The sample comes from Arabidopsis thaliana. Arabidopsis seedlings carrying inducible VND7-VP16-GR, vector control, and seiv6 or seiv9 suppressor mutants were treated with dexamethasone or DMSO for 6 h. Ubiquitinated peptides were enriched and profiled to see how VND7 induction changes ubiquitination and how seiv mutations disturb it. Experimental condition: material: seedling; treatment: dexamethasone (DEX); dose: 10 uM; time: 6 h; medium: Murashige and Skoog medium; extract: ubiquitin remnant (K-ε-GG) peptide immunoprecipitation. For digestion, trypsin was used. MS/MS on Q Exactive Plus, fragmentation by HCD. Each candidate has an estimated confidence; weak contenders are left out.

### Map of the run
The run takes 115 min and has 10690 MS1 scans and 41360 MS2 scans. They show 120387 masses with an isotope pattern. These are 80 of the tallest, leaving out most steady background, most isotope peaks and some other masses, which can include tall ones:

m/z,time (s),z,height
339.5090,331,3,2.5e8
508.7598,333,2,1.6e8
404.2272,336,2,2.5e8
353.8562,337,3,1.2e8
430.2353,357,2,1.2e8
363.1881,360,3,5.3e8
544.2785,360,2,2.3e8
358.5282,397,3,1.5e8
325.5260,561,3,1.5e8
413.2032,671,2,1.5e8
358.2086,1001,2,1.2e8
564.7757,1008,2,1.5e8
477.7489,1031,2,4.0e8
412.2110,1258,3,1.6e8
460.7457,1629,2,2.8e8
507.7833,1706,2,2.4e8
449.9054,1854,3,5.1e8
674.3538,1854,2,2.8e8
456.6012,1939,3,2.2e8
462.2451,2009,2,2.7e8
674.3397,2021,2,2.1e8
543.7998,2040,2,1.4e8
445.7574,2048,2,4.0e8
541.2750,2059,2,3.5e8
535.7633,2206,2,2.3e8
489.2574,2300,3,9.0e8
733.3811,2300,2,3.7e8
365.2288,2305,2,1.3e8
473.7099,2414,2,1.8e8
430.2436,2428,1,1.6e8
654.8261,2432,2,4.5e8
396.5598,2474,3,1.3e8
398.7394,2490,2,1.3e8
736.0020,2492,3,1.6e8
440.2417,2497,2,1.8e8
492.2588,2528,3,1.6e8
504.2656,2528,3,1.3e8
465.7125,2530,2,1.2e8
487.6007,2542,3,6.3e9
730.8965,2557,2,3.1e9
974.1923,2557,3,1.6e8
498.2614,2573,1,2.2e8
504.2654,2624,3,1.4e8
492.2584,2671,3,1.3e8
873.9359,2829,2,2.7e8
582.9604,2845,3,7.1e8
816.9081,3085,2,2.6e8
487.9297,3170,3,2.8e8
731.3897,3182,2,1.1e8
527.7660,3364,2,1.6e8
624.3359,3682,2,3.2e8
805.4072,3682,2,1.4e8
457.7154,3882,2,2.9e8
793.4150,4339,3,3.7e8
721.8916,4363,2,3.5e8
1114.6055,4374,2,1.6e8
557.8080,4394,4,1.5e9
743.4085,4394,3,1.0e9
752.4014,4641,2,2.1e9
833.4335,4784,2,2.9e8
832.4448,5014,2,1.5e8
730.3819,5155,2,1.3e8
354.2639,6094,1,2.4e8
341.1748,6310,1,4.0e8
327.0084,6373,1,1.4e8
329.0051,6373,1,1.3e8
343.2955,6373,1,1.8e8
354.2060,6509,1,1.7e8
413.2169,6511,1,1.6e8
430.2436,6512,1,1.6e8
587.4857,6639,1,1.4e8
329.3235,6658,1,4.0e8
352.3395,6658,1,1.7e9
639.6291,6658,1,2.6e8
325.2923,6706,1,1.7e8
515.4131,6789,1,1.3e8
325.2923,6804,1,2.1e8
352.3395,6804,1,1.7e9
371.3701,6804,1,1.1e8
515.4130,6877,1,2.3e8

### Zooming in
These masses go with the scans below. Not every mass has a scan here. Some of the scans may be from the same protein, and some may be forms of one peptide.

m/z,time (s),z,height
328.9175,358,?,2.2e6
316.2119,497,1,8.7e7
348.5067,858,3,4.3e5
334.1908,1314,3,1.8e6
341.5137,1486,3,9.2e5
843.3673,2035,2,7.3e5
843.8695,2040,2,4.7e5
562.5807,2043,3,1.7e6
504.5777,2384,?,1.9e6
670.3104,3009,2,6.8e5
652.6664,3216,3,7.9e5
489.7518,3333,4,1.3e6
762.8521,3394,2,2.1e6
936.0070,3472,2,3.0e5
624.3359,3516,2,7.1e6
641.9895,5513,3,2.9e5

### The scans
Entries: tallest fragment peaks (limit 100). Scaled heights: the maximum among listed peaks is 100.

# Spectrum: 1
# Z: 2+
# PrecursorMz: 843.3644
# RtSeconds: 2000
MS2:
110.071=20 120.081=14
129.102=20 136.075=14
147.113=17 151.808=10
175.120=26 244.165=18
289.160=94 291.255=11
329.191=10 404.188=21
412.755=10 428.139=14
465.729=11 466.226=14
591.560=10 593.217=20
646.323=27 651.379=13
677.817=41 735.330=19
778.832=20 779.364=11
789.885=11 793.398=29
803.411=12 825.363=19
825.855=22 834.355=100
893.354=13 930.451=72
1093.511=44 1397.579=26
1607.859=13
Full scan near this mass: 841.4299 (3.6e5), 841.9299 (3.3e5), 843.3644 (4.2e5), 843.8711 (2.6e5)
Proposed peptides: {"ESDNFYHFK(gg)DNR": "very likely"}
Ions assigned: 110.071 -> imm. H; 120.081 -> imm. F; 136.075 -> imm. Y; 175.120 -> y1; 289.160 -> y2; 404.188 -> y3; 428.139 -> b4-H2O; 465.729 -> y6^2; 593.217 -> b5; 646.323 -> y4; 677.817 -> y9^2; 735.330 -> y10^2; 778.832 -> y11^2; 793.398 -> y5; 834.355 -> parent-H2O^2; 893.354 -> b7; 930.451 -> y6; 1093.511 -> y7; 1397.579 -> b10

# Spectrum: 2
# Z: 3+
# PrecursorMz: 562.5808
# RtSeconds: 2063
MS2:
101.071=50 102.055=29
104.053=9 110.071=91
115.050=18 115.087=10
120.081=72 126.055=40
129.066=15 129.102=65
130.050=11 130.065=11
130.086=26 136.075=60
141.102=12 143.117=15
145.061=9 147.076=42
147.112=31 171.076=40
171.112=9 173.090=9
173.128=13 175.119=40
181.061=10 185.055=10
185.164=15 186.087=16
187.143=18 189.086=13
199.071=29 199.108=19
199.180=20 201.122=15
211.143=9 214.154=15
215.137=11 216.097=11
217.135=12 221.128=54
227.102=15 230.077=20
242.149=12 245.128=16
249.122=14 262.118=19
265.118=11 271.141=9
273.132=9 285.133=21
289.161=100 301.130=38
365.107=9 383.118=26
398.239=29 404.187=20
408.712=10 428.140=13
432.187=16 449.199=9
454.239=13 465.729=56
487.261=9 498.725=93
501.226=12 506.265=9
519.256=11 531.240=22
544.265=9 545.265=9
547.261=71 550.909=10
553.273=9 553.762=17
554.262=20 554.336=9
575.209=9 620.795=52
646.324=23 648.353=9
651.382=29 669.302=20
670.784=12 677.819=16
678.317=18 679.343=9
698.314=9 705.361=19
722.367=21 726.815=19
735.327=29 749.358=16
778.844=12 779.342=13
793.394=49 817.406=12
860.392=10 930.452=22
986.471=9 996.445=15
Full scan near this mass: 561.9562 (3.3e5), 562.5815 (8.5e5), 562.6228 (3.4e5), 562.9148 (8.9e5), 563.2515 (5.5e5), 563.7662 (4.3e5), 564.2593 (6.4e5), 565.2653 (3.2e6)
The same neutral mass as scan 1, in a different charge state. The peaks in common include scan 1's y3, y4, y5, y6, y6^2, y9^2, y10^2 and y11^2.
Proposed peptides: {"ESDNFYHFK(gg)DNR": "near certain"}
Ions assigned: 102.055 -> a1; 110.071 -> imm. H; 120.081 -> imm. F; 136.075 -> imm. Y; 175.119 -> y1; 189.086 -> a2; 199.071 -> b2-H2O; 289.161 -> y2; 404.187 -> y3; 428.140 -> b4-H2O; 465.729 -> y6^2; 547.261 -> y7^2; 575.209 -> b5-H2O; 620.795 -> y8^2; 646.324 -> y4; 669.302 -> y9-NH3^2; 677.819 -> y9^2; 678.317 -> y9^2 M+1; 726.815 -> y10-NH3^2; 735.327 -> y10^2; 778.844 -> y11^2; 779.342 -> y11^2 M+1; 793.394 -> y5; 930.452 -> y6

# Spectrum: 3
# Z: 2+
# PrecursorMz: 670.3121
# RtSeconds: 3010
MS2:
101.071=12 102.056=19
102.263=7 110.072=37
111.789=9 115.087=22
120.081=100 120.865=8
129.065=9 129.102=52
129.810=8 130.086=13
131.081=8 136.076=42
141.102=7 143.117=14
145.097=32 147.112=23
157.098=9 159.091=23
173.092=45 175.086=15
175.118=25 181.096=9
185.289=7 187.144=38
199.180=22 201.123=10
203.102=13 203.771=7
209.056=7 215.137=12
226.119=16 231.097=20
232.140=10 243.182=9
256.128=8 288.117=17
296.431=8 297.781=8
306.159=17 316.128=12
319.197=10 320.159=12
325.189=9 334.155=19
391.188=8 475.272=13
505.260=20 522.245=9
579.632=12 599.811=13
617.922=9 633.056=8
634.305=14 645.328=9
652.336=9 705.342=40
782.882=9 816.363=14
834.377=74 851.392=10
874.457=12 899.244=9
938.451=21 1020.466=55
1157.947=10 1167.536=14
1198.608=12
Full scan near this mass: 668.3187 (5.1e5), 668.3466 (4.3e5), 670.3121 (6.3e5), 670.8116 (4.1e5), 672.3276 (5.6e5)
Proposed peptides: {"TAFWEAEGETAK": "near certain"}
Ions assigned: 102.056 -> imm. E; 120.081 -> imm. F; 129.102 -> y1-H2O; 130.086 -> y1-NH3; 145.097 -> a2; 147.112 -> y1; 159.091 -> imm. W; 173.092 -> b2; 201.123 -> y2-NH3; 203.102 -> ET-CO internal; 231.097 -> ET internal; 288.117 -> GET internal; 306.159 -> FW-CO internal; 316.128 -> WE internal; 319.197 -> y3; 320.159 -> b3; 334.155 -> FW internal; 505.260 -> y5; 634.305 -> y6; 705.342 -> y7; 816.363 -> y8-H2O; 834.377 -> y8; 1020.466 -> y9; 1167.536 -> y10

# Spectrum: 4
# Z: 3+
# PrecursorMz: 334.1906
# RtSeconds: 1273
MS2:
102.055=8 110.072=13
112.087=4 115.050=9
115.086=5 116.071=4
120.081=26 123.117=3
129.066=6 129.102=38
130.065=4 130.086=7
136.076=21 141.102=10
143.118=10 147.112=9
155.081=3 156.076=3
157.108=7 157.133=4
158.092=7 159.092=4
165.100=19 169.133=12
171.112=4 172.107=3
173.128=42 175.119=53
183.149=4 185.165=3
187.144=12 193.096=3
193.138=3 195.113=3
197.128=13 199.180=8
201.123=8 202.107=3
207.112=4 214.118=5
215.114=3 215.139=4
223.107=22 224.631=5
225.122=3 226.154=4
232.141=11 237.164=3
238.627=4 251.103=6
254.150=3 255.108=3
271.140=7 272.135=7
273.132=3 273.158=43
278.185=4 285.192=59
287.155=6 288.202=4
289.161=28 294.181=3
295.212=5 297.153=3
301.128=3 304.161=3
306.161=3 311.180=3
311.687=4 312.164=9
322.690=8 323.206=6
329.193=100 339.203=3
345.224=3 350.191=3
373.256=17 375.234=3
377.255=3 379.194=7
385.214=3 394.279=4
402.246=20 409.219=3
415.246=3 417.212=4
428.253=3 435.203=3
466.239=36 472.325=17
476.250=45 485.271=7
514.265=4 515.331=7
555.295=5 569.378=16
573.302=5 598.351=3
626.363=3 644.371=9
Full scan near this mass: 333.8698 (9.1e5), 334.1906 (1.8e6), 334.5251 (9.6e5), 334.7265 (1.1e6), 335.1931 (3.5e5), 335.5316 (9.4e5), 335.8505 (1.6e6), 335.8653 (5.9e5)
Proposed peptides: {"SYKPPVPGR": "near certain"}
Ions assigned: 112.087 -> imm. R-NH3; 136.076 -> imm. Y; 157.108 -> y1-H2O; 158.092 -> y1-NH3; 165.100 -> y3^2; 175.119 -> y1; 215.114 -> y2-NH3; 223.107 -> a2; 232.141 -> y2; 238.627 -> b4^2; 251.103 -> b2; 254.150 -> VPG internal; 287.155 -> b5^2; 294.181 -> PPV internal; 311.180 -> y3-H2O; 311.687 -> y6^2; 312.164 -> y3-NH3; 323.206 -> KPP internal; 329.193 -> y3; 379.194 -> b3; 385.214 -> b7^2; 476.250 -> b4; 555.295 -> b5-H2O; 573.302 -> b5

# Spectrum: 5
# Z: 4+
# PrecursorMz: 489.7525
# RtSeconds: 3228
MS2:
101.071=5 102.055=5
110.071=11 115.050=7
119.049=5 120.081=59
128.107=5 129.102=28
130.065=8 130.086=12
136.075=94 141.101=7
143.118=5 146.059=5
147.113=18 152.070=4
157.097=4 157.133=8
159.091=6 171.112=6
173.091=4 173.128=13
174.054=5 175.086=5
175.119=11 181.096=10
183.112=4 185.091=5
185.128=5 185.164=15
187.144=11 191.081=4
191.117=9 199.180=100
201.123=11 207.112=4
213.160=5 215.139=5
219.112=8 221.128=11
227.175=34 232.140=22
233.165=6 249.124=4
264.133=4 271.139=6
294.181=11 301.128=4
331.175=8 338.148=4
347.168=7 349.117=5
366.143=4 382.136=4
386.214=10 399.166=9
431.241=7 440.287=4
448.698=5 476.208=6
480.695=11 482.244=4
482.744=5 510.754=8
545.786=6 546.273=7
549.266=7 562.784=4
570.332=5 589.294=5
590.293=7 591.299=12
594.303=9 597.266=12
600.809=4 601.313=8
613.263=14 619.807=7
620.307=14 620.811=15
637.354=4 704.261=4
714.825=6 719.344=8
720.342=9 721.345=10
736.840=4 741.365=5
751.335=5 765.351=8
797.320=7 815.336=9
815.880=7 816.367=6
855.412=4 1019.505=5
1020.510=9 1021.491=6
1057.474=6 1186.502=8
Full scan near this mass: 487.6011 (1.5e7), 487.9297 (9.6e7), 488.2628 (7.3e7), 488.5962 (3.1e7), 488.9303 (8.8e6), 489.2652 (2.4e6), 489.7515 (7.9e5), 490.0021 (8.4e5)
Proposed peptides: {"IIVTTK(gg)ESDNFYHFK": "near certain"}
Ions assigned: 102.055 -> imm. E; 110.071 -> imm. H; 120.081 -> imm. F; 129.102 -> y1-H2O; 130.086 -> y1-NH3; 136.075 -> imm. Y; 147.113 -> y1; 199.180 -> a2; 227.175 -> b2; 294.181 -> y2; 431.241 -> y3; 594.303 -> y4; 714.825 -> y10^2; 741.365 -> y5; 765.351 -> y11^2; 815.880 -> y12^2; 855.412 -> y6; 1057.474 -> y8; 1186.502 -> y9

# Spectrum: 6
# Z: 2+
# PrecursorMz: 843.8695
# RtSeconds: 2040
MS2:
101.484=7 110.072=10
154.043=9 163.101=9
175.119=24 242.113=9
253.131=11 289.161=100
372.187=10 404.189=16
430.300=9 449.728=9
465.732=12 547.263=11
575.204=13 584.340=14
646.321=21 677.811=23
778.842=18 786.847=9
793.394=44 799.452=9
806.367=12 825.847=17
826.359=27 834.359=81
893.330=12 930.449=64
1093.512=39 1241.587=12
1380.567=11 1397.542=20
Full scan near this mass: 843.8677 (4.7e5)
Proposed peptides: {"ESDNFYHFK(gg)DNR as its M+1 isotope": "near certain"}
Ions assigned: 110.072 -> imm. H; 175.119 -> y1; 289.161 -> y2; 404.189 -> y3; 465.732 -> y6^2; 547.263 -> y7^2; 575.204 -> b5-H2O; 646.321 -> y4; 677.811 -> y9^2; 778.842 -> y11^2; 793.394 -> y5; 834.359 -> parent-H2O^2; 893.330 -> b7; 930.449 -> y6; 1093.512 -> y7; 1380.567 -> b10-NH3

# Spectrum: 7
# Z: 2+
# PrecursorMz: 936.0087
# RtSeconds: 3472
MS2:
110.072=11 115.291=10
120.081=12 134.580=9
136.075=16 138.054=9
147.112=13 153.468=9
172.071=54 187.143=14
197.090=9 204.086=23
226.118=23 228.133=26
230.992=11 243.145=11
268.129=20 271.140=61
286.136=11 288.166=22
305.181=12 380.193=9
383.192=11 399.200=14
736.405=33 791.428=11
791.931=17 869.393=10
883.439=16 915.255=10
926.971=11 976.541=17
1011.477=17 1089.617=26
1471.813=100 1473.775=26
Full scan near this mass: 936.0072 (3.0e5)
Proposed peptides: {"GNVQPDAVLQTVTK(gg)TGK as its M+1 isotope": "very likely"}
Ions assigned: 147.112 -> y1; 172.071 -> b2; 226.118 -> QP internal; 228.133 -> VQ internal; 243.145 -> a3; 271.140 -> b3; 305.181 -> y3; 383.192 -> PDAV internal; 399.200 -> b4; 736.405 -> y13^2; 791.428 -> y14-H2O^2; 791.931 -> y14-NH3^2; 976.541 -> y8; 1089.617 -> y9; 1471.813 -> y13

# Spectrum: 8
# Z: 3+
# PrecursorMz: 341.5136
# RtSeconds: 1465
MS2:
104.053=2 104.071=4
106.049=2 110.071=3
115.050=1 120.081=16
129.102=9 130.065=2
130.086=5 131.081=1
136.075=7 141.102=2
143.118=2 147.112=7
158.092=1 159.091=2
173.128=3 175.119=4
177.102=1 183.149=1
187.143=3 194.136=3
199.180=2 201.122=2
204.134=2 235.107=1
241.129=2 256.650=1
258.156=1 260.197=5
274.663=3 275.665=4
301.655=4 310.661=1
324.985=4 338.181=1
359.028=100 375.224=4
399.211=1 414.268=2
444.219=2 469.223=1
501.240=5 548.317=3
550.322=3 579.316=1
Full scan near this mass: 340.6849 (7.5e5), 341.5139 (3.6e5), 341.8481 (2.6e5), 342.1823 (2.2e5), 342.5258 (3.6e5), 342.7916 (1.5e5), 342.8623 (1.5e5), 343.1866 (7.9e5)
Proposed peptides: {"TRADGFDLK": "near certain"}
Ions assigned: 120.081 -> imm. F; 129.102 -> y1-H2O; 130.086 -> y1-NH3; 147.112 -> y1; 241.129 -> b2-NH3; 258.156 -> b2; 260.197 -> y2; 375.224 -> y3; 444.219 -> b4; 501.240 -> b5; 579.316 -> y5

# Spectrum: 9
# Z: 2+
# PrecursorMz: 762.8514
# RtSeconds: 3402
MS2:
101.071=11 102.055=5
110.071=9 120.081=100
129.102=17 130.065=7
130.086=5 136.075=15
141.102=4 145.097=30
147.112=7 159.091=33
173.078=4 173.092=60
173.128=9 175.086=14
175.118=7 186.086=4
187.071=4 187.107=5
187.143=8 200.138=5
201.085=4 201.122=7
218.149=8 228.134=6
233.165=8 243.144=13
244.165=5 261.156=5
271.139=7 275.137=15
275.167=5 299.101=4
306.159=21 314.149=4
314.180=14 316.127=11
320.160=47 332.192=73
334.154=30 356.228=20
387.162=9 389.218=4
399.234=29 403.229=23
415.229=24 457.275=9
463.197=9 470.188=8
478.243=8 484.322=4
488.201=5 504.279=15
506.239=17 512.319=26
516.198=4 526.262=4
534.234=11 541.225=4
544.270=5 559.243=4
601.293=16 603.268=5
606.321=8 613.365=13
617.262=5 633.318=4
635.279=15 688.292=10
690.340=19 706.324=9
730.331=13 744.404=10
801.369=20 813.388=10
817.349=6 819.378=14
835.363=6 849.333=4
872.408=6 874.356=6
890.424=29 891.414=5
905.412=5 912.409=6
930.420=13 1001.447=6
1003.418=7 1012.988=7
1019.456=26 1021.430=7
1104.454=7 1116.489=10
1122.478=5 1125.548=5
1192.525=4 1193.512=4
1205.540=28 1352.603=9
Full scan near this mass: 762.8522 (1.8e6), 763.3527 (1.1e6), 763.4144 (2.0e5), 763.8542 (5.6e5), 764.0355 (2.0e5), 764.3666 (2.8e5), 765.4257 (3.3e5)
Against scan 3, this peptide measures about 185.08 Da heavier. Shared peaks include scan 3's b2 and b3. Shifted by that mass: scan 3's y1 to 332.192 (y2 here), y3 to 504.279 (y4 here), y5 to 690.340 (y6 here), y6 to 819.378 (y7 here), y7 to 890.424 (y8 here).
Proposed peptides: {"TAFWEAEGETAK(gg)A": "near certain"}
Ions assigned: 102.055 -> imm. E; 120.081 -> imm. F; 145.097 -> a2; 159.091 -> imm. W; 173.092 -> b2; 187.071 -> EG internal; 201.085 -> EA internal; 306.159 -> FW-CO internal; 314.180 -> y2-H2O; 316.127 -> WE internal; 320.160 -> b3; 332.192 -> y2; 334.154 -> FW internal; 403.229 -> y3; 415.229 -> TAK(gg) internal; 463.197 -> FWE internal; 478.243 -> a4; 504.279 -> y4; 506.239 -> b4; 534.234 -> AFWE internal; 544.270 -> ETAK(gg) internal; 603.268 -> y10^2; 617.262 -> b5-H2O; 633.318 -> y5; 635.279 -> b5; 690.340 -> y6; 706.324 -> b6; 801.369 -> y7-H2O; 817.349 -> b7-H2O; 819.378 -> y7; 835.363 -> b7; 872.408 -> y8-H2O; 874.356 -> b8-H2O; 890.424 -> y8; 1001.447 -> y9-H2O; 1003.418 -> b9-H2O; 1019.456 -> y9; 1021.430 -> b9; 1104.454 -> b10-H2O; 1122.478 -> b10; 1193.512 -> b11; 1205.540 -> y10; 1352.603 -> y11

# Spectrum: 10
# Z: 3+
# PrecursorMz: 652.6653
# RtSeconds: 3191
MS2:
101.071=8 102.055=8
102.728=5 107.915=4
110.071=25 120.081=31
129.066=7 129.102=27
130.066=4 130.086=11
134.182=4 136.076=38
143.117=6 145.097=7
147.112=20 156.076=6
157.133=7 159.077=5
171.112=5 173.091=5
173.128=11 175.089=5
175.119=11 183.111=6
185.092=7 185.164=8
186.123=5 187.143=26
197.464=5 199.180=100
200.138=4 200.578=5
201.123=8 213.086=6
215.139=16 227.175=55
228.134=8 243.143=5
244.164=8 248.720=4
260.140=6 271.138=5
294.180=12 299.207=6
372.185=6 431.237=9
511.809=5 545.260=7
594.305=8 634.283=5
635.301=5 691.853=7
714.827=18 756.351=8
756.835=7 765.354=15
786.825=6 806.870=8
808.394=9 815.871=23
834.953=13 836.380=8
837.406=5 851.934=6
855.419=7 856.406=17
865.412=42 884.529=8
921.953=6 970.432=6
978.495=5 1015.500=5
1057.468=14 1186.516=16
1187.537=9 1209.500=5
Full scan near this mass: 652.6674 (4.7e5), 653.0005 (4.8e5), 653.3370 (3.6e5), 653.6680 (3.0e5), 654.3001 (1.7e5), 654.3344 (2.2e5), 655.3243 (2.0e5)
The same neutral mass as scan 5, at another charge. Shared peaks include that scan's y3, y4, y6, y8, y9, y10^2, y11^2 and y12^2.
Proposed peptides: {"IIVTTK(gg)ESDNFYHFK": "near certain"}
Ions assigned: 102.055 -> imm. E; 110.071 -> imm. H; 120.081 -> imm. F; 129.102 -> y1-H2O; 130.086 -> y1-NH3; 136.076 -> imm. Y; 147.112 -> y1; 173.128 -> VT-CO internal; 183.111 -> VT-H2O internal; 199.180 -> a2; 201.123 -> VT internal; 227.175 -> b2; 294.180 -> y2; 372.185 -> K(gg)E internal; 431.237 -> y3; 594.305 -> y4; 714.827 -> y10^2; 756.351 -> y11-H2O^2; 756.835 -> y11-NH3^2; 765.354 -> y11^2; 806.870 -> y12-H2O^2; 815.871 -> y12^2; 855.419 -> y6; 856.406 -> y13-H2O^2; 865.412 -> y13^2; 921.953 -> y14^2; 970.432 -> y7; 978.495 -> parent^2; 1057.468 -> y8; 1186.516 -> y9

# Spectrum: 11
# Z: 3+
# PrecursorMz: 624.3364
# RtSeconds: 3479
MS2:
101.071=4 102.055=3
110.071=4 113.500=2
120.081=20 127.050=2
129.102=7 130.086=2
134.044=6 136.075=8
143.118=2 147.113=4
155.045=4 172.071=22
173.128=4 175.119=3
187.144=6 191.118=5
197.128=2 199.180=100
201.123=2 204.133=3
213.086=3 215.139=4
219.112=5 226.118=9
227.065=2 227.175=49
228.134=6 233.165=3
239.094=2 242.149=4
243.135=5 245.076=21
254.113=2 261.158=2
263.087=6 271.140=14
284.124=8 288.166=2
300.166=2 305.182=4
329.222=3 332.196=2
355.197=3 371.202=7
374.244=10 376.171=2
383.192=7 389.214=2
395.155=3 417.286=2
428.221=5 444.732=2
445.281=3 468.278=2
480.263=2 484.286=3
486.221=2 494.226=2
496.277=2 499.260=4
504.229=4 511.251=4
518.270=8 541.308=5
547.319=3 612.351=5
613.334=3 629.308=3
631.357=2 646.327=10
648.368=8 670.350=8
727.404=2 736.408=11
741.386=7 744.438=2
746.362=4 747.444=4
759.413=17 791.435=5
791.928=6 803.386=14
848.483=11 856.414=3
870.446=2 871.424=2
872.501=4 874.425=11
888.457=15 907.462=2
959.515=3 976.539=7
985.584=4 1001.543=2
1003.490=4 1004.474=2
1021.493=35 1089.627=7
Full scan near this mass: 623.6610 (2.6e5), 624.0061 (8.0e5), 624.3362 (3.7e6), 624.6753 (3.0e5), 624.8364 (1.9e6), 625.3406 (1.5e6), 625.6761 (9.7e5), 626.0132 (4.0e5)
Proposed peptides: {"GNVQPDAVLQTVTK(gg)TGK as its M+1 isotope": "likely", "GNVQ(deam)PDAVLQTVTK(gg)TGK": "long shot"}
Ions assigned, assuming the first: 101.071 -> imm. Q; 129.102 -> y1-H2O; 130.086 -> y1-NH3; 147.113 -> y1; 155.045 -> b2-NH3; 172.071 -> b2; 204.133 -> y2; 254.113 -> b3-NH3; 271.140 -> b3; 305.182 -> y3; 480.263 -> y8-NH3^2; 547.319 -> y4; 648.368 -> y5; 727.404 -> y13-H2O^2; 736.408 -> y13^2; 791.435 -> y14-H2O^2; 791.928 -> y14-NH3^2; 848.483 -> y7; 959.515 -> y8-NH3; 976.539 -> y8; 1089.627 -> y9

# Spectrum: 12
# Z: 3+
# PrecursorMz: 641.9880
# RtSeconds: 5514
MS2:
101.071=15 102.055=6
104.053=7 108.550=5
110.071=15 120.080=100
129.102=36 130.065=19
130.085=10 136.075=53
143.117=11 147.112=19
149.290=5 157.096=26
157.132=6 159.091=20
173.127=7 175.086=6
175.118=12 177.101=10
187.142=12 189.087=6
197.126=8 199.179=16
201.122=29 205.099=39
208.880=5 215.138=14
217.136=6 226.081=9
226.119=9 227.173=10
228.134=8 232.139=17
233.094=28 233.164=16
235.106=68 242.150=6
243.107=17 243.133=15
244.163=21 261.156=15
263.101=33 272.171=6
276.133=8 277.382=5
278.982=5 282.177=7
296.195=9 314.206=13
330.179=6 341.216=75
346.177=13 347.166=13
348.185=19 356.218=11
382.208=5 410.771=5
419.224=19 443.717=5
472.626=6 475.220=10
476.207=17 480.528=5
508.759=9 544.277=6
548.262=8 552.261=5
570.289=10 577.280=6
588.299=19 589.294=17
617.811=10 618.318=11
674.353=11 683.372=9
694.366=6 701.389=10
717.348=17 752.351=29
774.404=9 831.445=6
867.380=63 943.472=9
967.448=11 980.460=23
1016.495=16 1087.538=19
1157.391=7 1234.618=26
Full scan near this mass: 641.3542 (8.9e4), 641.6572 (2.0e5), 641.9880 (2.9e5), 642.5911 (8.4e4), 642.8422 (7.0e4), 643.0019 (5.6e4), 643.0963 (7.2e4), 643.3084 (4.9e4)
Proposed peptides: none found

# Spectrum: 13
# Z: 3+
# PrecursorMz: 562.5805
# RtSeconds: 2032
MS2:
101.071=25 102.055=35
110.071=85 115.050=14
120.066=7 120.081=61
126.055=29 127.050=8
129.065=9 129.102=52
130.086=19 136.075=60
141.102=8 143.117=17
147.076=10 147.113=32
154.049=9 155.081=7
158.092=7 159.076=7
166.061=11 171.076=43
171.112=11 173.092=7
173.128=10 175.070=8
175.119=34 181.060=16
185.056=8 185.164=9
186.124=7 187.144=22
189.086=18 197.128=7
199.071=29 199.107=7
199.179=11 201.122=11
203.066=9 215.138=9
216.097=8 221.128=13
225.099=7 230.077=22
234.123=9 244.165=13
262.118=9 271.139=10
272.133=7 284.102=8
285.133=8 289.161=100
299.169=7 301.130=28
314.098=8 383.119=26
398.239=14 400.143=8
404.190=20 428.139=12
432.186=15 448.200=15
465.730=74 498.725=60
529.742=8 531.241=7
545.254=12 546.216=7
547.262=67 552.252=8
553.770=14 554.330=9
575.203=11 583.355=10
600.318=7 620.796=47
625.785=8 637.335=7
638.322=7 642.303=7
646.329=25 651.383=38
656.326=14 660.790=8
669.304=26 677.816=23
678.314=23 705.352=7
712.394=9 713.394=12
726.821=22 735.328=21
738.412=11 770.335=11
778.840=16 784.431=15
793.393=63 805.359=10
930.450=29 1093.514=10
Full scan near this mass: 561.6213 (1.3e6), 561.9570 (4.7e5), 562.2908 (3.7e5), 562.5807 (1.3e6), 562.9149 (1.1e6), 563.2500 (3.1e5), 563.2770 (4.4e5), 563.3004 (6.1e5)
Same precursor as scan 2. Shared peaks include scan 2's y5, y6, y6^2, y7^2, y8^2, y9^2, y10^2 and y11^2.
Proposed peptides: {"ESDNFYHFK(gg)DNR": "near certain"}
Ions assigned: 102.055 -> a1; 110.071 -> imm. H; 120.081 -> imm. F; 136.075 -> imm. Y; 158.092 -> y1-NH3; 175.070 -> SD-CO internal; 175.119 -> y1; 185.056 -> SD-H2O internal; 189.086 -> a2; 199.071 -> b2-H2O; 203.066 -> SD internal; 230.077 -> DN internal; 234.123 -> NF-CO internal; 262.118 -> NF internal; 272.133 -> y2-NH3; 285.133 -> HF internal; 289.161 -> y2; 301.130 -> YH internal; 314.098 -> b3-H2O; 404.190 -> y3; 428.139 -> b4-H2O; 448.200 -> FYH internal; 465.730 -> y6^2; 547.262 -> y7^2; 575.203 -> b5-H2O; 620.796 -> y8^2; 642.303 -> HFK(gg)D internal; 646.329 -> y4; 669.304 -> y9-NH3^2; 677.816 -> y9^2; 678.314 -> y9^2 M+1; 726.821 -> y10-NH3^2; 735.328 -> y10^2; 770.335 -> y11-NH3^2; 778.840 -> y11^2; 793.393 -> y5; 930.450 -> y6; 1093.514 -> y7

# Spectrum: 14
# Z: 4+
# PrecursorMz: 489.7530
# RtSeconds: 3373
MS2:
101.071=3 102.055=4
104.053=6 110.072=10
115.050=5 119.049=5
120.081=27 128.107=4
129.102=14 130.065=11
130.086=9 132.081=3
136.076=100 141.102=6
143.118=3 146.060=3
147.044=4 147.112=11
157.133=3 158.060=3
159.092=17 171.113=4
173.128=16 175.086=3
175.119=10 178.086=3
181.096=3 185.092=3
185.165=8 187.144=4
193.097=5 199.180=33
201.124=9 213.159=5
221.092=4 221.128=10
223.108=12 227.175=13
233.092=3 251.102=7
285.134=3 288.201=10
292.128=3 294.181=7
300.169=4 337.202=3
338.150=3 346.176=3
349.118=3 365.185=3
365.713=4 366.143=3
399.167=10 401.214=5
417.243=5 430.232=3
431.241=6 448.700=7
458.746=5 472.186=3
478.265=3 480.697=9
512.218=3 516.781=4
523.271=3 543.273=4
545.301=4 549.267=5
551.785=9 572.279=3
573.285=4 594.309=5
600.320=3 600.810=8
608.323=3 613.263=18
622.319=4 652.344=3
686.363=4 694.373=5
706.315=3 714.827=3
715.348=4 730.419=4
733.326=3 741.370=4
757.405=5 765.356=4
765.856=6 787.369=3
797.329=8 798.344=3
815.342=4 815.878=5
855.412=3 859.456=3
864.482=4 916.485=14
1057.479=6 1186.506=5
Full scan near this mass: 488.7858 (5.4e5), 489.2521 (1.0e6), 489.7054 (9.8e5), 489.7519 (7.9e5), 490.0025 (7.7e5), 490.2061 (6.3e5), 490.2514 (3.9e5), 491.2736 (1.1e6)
Same precursor as scan 5, but 2 min later. Shared peaks include that scan's y4, y5, y6, y8, y9, y10^2, y11^2 and y12^2.
Proposed peptides: {"IIVTTK(gg)ESDNFYHFK": "near certain"}
Ions assigned: 102.055 -> imm. E; 110.072 -> imm. H; 120.081 -> imm. F; 129.102 -> y1-H2O; 130.086 -> y1-NH3; 136.076 -> imm. Y; 147.112 -> y1; 199.180 -> a2; 227.175 -> b2; 294.181 -> y2; 431.241 -> y3; 594.309 -> y4; 608.323 -> b10^2; 706.315 -> y10-NH3^2; 714.827 -> y10^2; 741.370 -> y5; 765.356 -> y11^2; 765.856 -> y11^2 M+1; 815.878 -> y12^2; 855.412 -> y6; 1057.479 -> y8; 1186.506 -> y9

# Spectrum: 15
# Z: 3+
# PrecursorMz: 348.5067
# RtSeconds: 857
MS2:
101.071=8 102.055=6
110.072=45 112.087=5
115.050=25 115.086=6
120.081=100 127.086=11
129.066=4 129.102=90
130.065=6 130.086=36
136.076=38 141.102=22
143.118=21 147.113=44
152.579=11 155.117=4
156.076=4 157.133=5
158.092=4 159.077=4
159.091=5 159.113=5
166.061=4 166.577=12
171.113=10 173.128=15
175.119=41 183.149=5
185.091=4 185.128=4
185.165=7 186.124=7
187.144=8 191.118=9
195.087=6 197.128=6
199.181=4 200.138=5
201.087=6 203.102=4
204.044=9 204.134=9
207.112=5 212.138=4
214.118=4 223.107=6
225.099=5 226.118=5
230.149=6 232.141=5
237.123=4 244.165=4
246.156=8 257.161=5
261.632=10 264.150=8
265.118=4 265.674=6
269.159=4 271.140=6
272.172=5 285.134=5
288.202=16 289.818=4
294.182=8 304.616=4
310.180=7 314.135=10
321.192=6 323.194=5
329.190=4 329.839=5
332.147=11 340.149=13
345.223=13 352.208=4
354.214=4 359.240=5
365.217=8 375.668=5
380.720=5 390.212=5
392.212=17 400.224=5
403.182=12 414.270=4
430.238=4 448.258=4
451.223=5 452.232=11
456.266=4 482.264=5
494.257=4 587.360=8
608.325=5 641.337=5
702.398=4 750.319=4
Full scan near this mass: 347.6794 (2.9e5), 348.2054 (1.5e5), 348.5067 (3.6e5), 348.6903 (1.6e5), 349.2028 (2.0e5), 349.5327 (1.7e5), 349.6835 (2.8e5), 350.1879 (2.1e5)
Proposed peptides: {"HGHAFEAFK": "near certain"}
Ions assigned: 102.055 -> imm. E; 110.072 -> imm. H; 120.081 -> imm. F; 129.102 -> y1-H2O; 130.086 -> y1-NH3; 147.113 -> y1; 166.577 -> b3^2; 195.087 -> b2; 294.182 -> y2; 314.135 -> b3-H2O; 332.147 -> b3; 340.149 -> b6^2; 365.217 -> y3; 375.668 -> b7^2; 403.182 -> b4; 494.257 -> y4; 641.337 -> y5; 750.319 -> b7

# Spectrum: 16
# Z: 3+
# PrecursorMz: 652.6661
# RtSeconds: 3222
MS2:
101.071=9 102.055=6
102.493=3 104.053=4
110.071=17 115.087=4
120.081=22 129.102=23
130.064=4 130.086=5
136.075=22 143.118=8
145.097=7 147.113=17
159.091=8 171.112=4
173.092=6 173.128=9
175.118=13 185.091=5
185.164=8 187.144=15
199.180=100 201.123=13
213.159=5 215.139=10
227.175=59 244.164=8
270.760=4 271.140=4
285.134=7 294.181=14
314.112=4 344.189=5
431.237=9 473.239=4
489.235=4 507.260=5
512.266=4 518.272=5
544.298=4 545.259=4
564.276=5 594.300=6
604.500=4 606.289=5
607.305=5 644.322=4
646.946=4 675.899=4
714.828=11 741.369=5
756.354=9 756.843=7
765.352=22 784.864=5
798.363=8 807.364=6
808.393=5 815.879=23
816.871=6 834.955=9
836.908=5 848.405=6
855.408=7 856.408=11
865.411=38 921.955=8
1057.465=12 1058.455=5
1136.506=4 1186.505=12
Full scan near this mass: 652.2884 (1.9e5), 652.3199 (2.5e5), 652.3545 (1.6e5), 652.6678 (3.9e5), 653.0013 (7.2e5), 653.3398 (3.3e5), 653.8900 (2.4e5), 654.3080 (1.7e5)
The same precursor as scan 10. Shared peaks include scan 10's y6, y8, y9, y10^2, y11^2, y12^2, y13^2 and y14^2.
Proposed peptides: {"IIVTTK(gg)ESDNFYHFK": "near certain"}
Ions assigned: 102.055 -> imm. E; 110.071 -> imm. H; 120.081 -> imm. F; 129.102 -> y1-H2O; 130.086 -> y1-NH3; 136.075 -> imm. Y; 147.113 -> y1; 173.128 -> VT-CO internal; 185.164 -> IV-CO internal; 199.180 -> a2; 201.123 -> VT internal; 213.159 -> IV internal; 227.175 -> b2; 285.134 -> HF internal; 294.181 -> y2; 344.189 -> TK(gg) internal; 431.237 -> y3; 594.300 -> y4; 714.828 -> y10^2; 741.369 -> y5; 756.354 -> y11-H2O^2; 756.843 -> y11-NH3^2; 765.352 -> y11^2; 807.364 -> y12-NH3^2; 815.879 -> y12^2; 855.408 -> y6; 856.408 -> y13-H2O^2; 865.411 -> y13^2; 921.955 -> y14^2; 1057.465 -> y8; 1186.505 -> y9

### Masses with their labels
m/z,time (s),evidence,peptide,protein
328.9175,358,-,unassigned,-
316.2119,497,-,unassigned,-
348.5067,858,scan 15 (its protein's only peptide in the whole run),HGHAFEAFK,At2g40290 (or a close relative) (rests on one peptide)
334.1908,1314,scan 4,SYKPPVPGR,NIA2
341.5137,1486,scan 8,TRADGFDLK,GLDP1 (or a close relative)
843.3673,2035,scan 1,ESDNFYHFK(gg)DNR,NIA2
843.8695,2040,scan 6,ESDNFYHFK(gg)DNR as its M+1 isotope,NIA2
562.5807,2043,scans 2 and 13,ESDNFYHFK(gg)DNR,NIA2
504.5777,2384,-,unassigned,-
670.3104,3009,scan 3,TAFWEAEGETAK,ATX1
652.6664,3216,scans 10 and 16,IIVTTK(gg)ESDNFYHFK,NIA2
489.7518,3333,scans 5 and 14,IIVTTK(gg)ESDNFYHFK,NIA2
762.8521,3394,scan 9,TAFWEAEGETAK(gg)A,ATX1
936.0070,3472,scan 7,GNVQPDAVLQTVTK(gg)TGK as its M+1 isotope,ATX1
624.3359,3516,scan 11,GNVQPDAVLQTVTK(gg)TGK as its M+1 isotope (uncertain),ATX1
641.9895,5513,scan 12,unassigned,-

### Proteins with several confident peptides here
- Scans 1, 2, 4, 5, 6, 10, 13, 14 and 16: 3 peptides of Nitrate reductase [NADH] 2 (NIA2, P11035). These scans cover residues 23-31 and 317-334 of its 917 residues.
- Scans 3, 7, 9 and 11: 3 peptides of Copper transport protein ATX1 (ATX1, Q94BT9). These scans cover residues 46-62 and 64-76 of its 76 residues.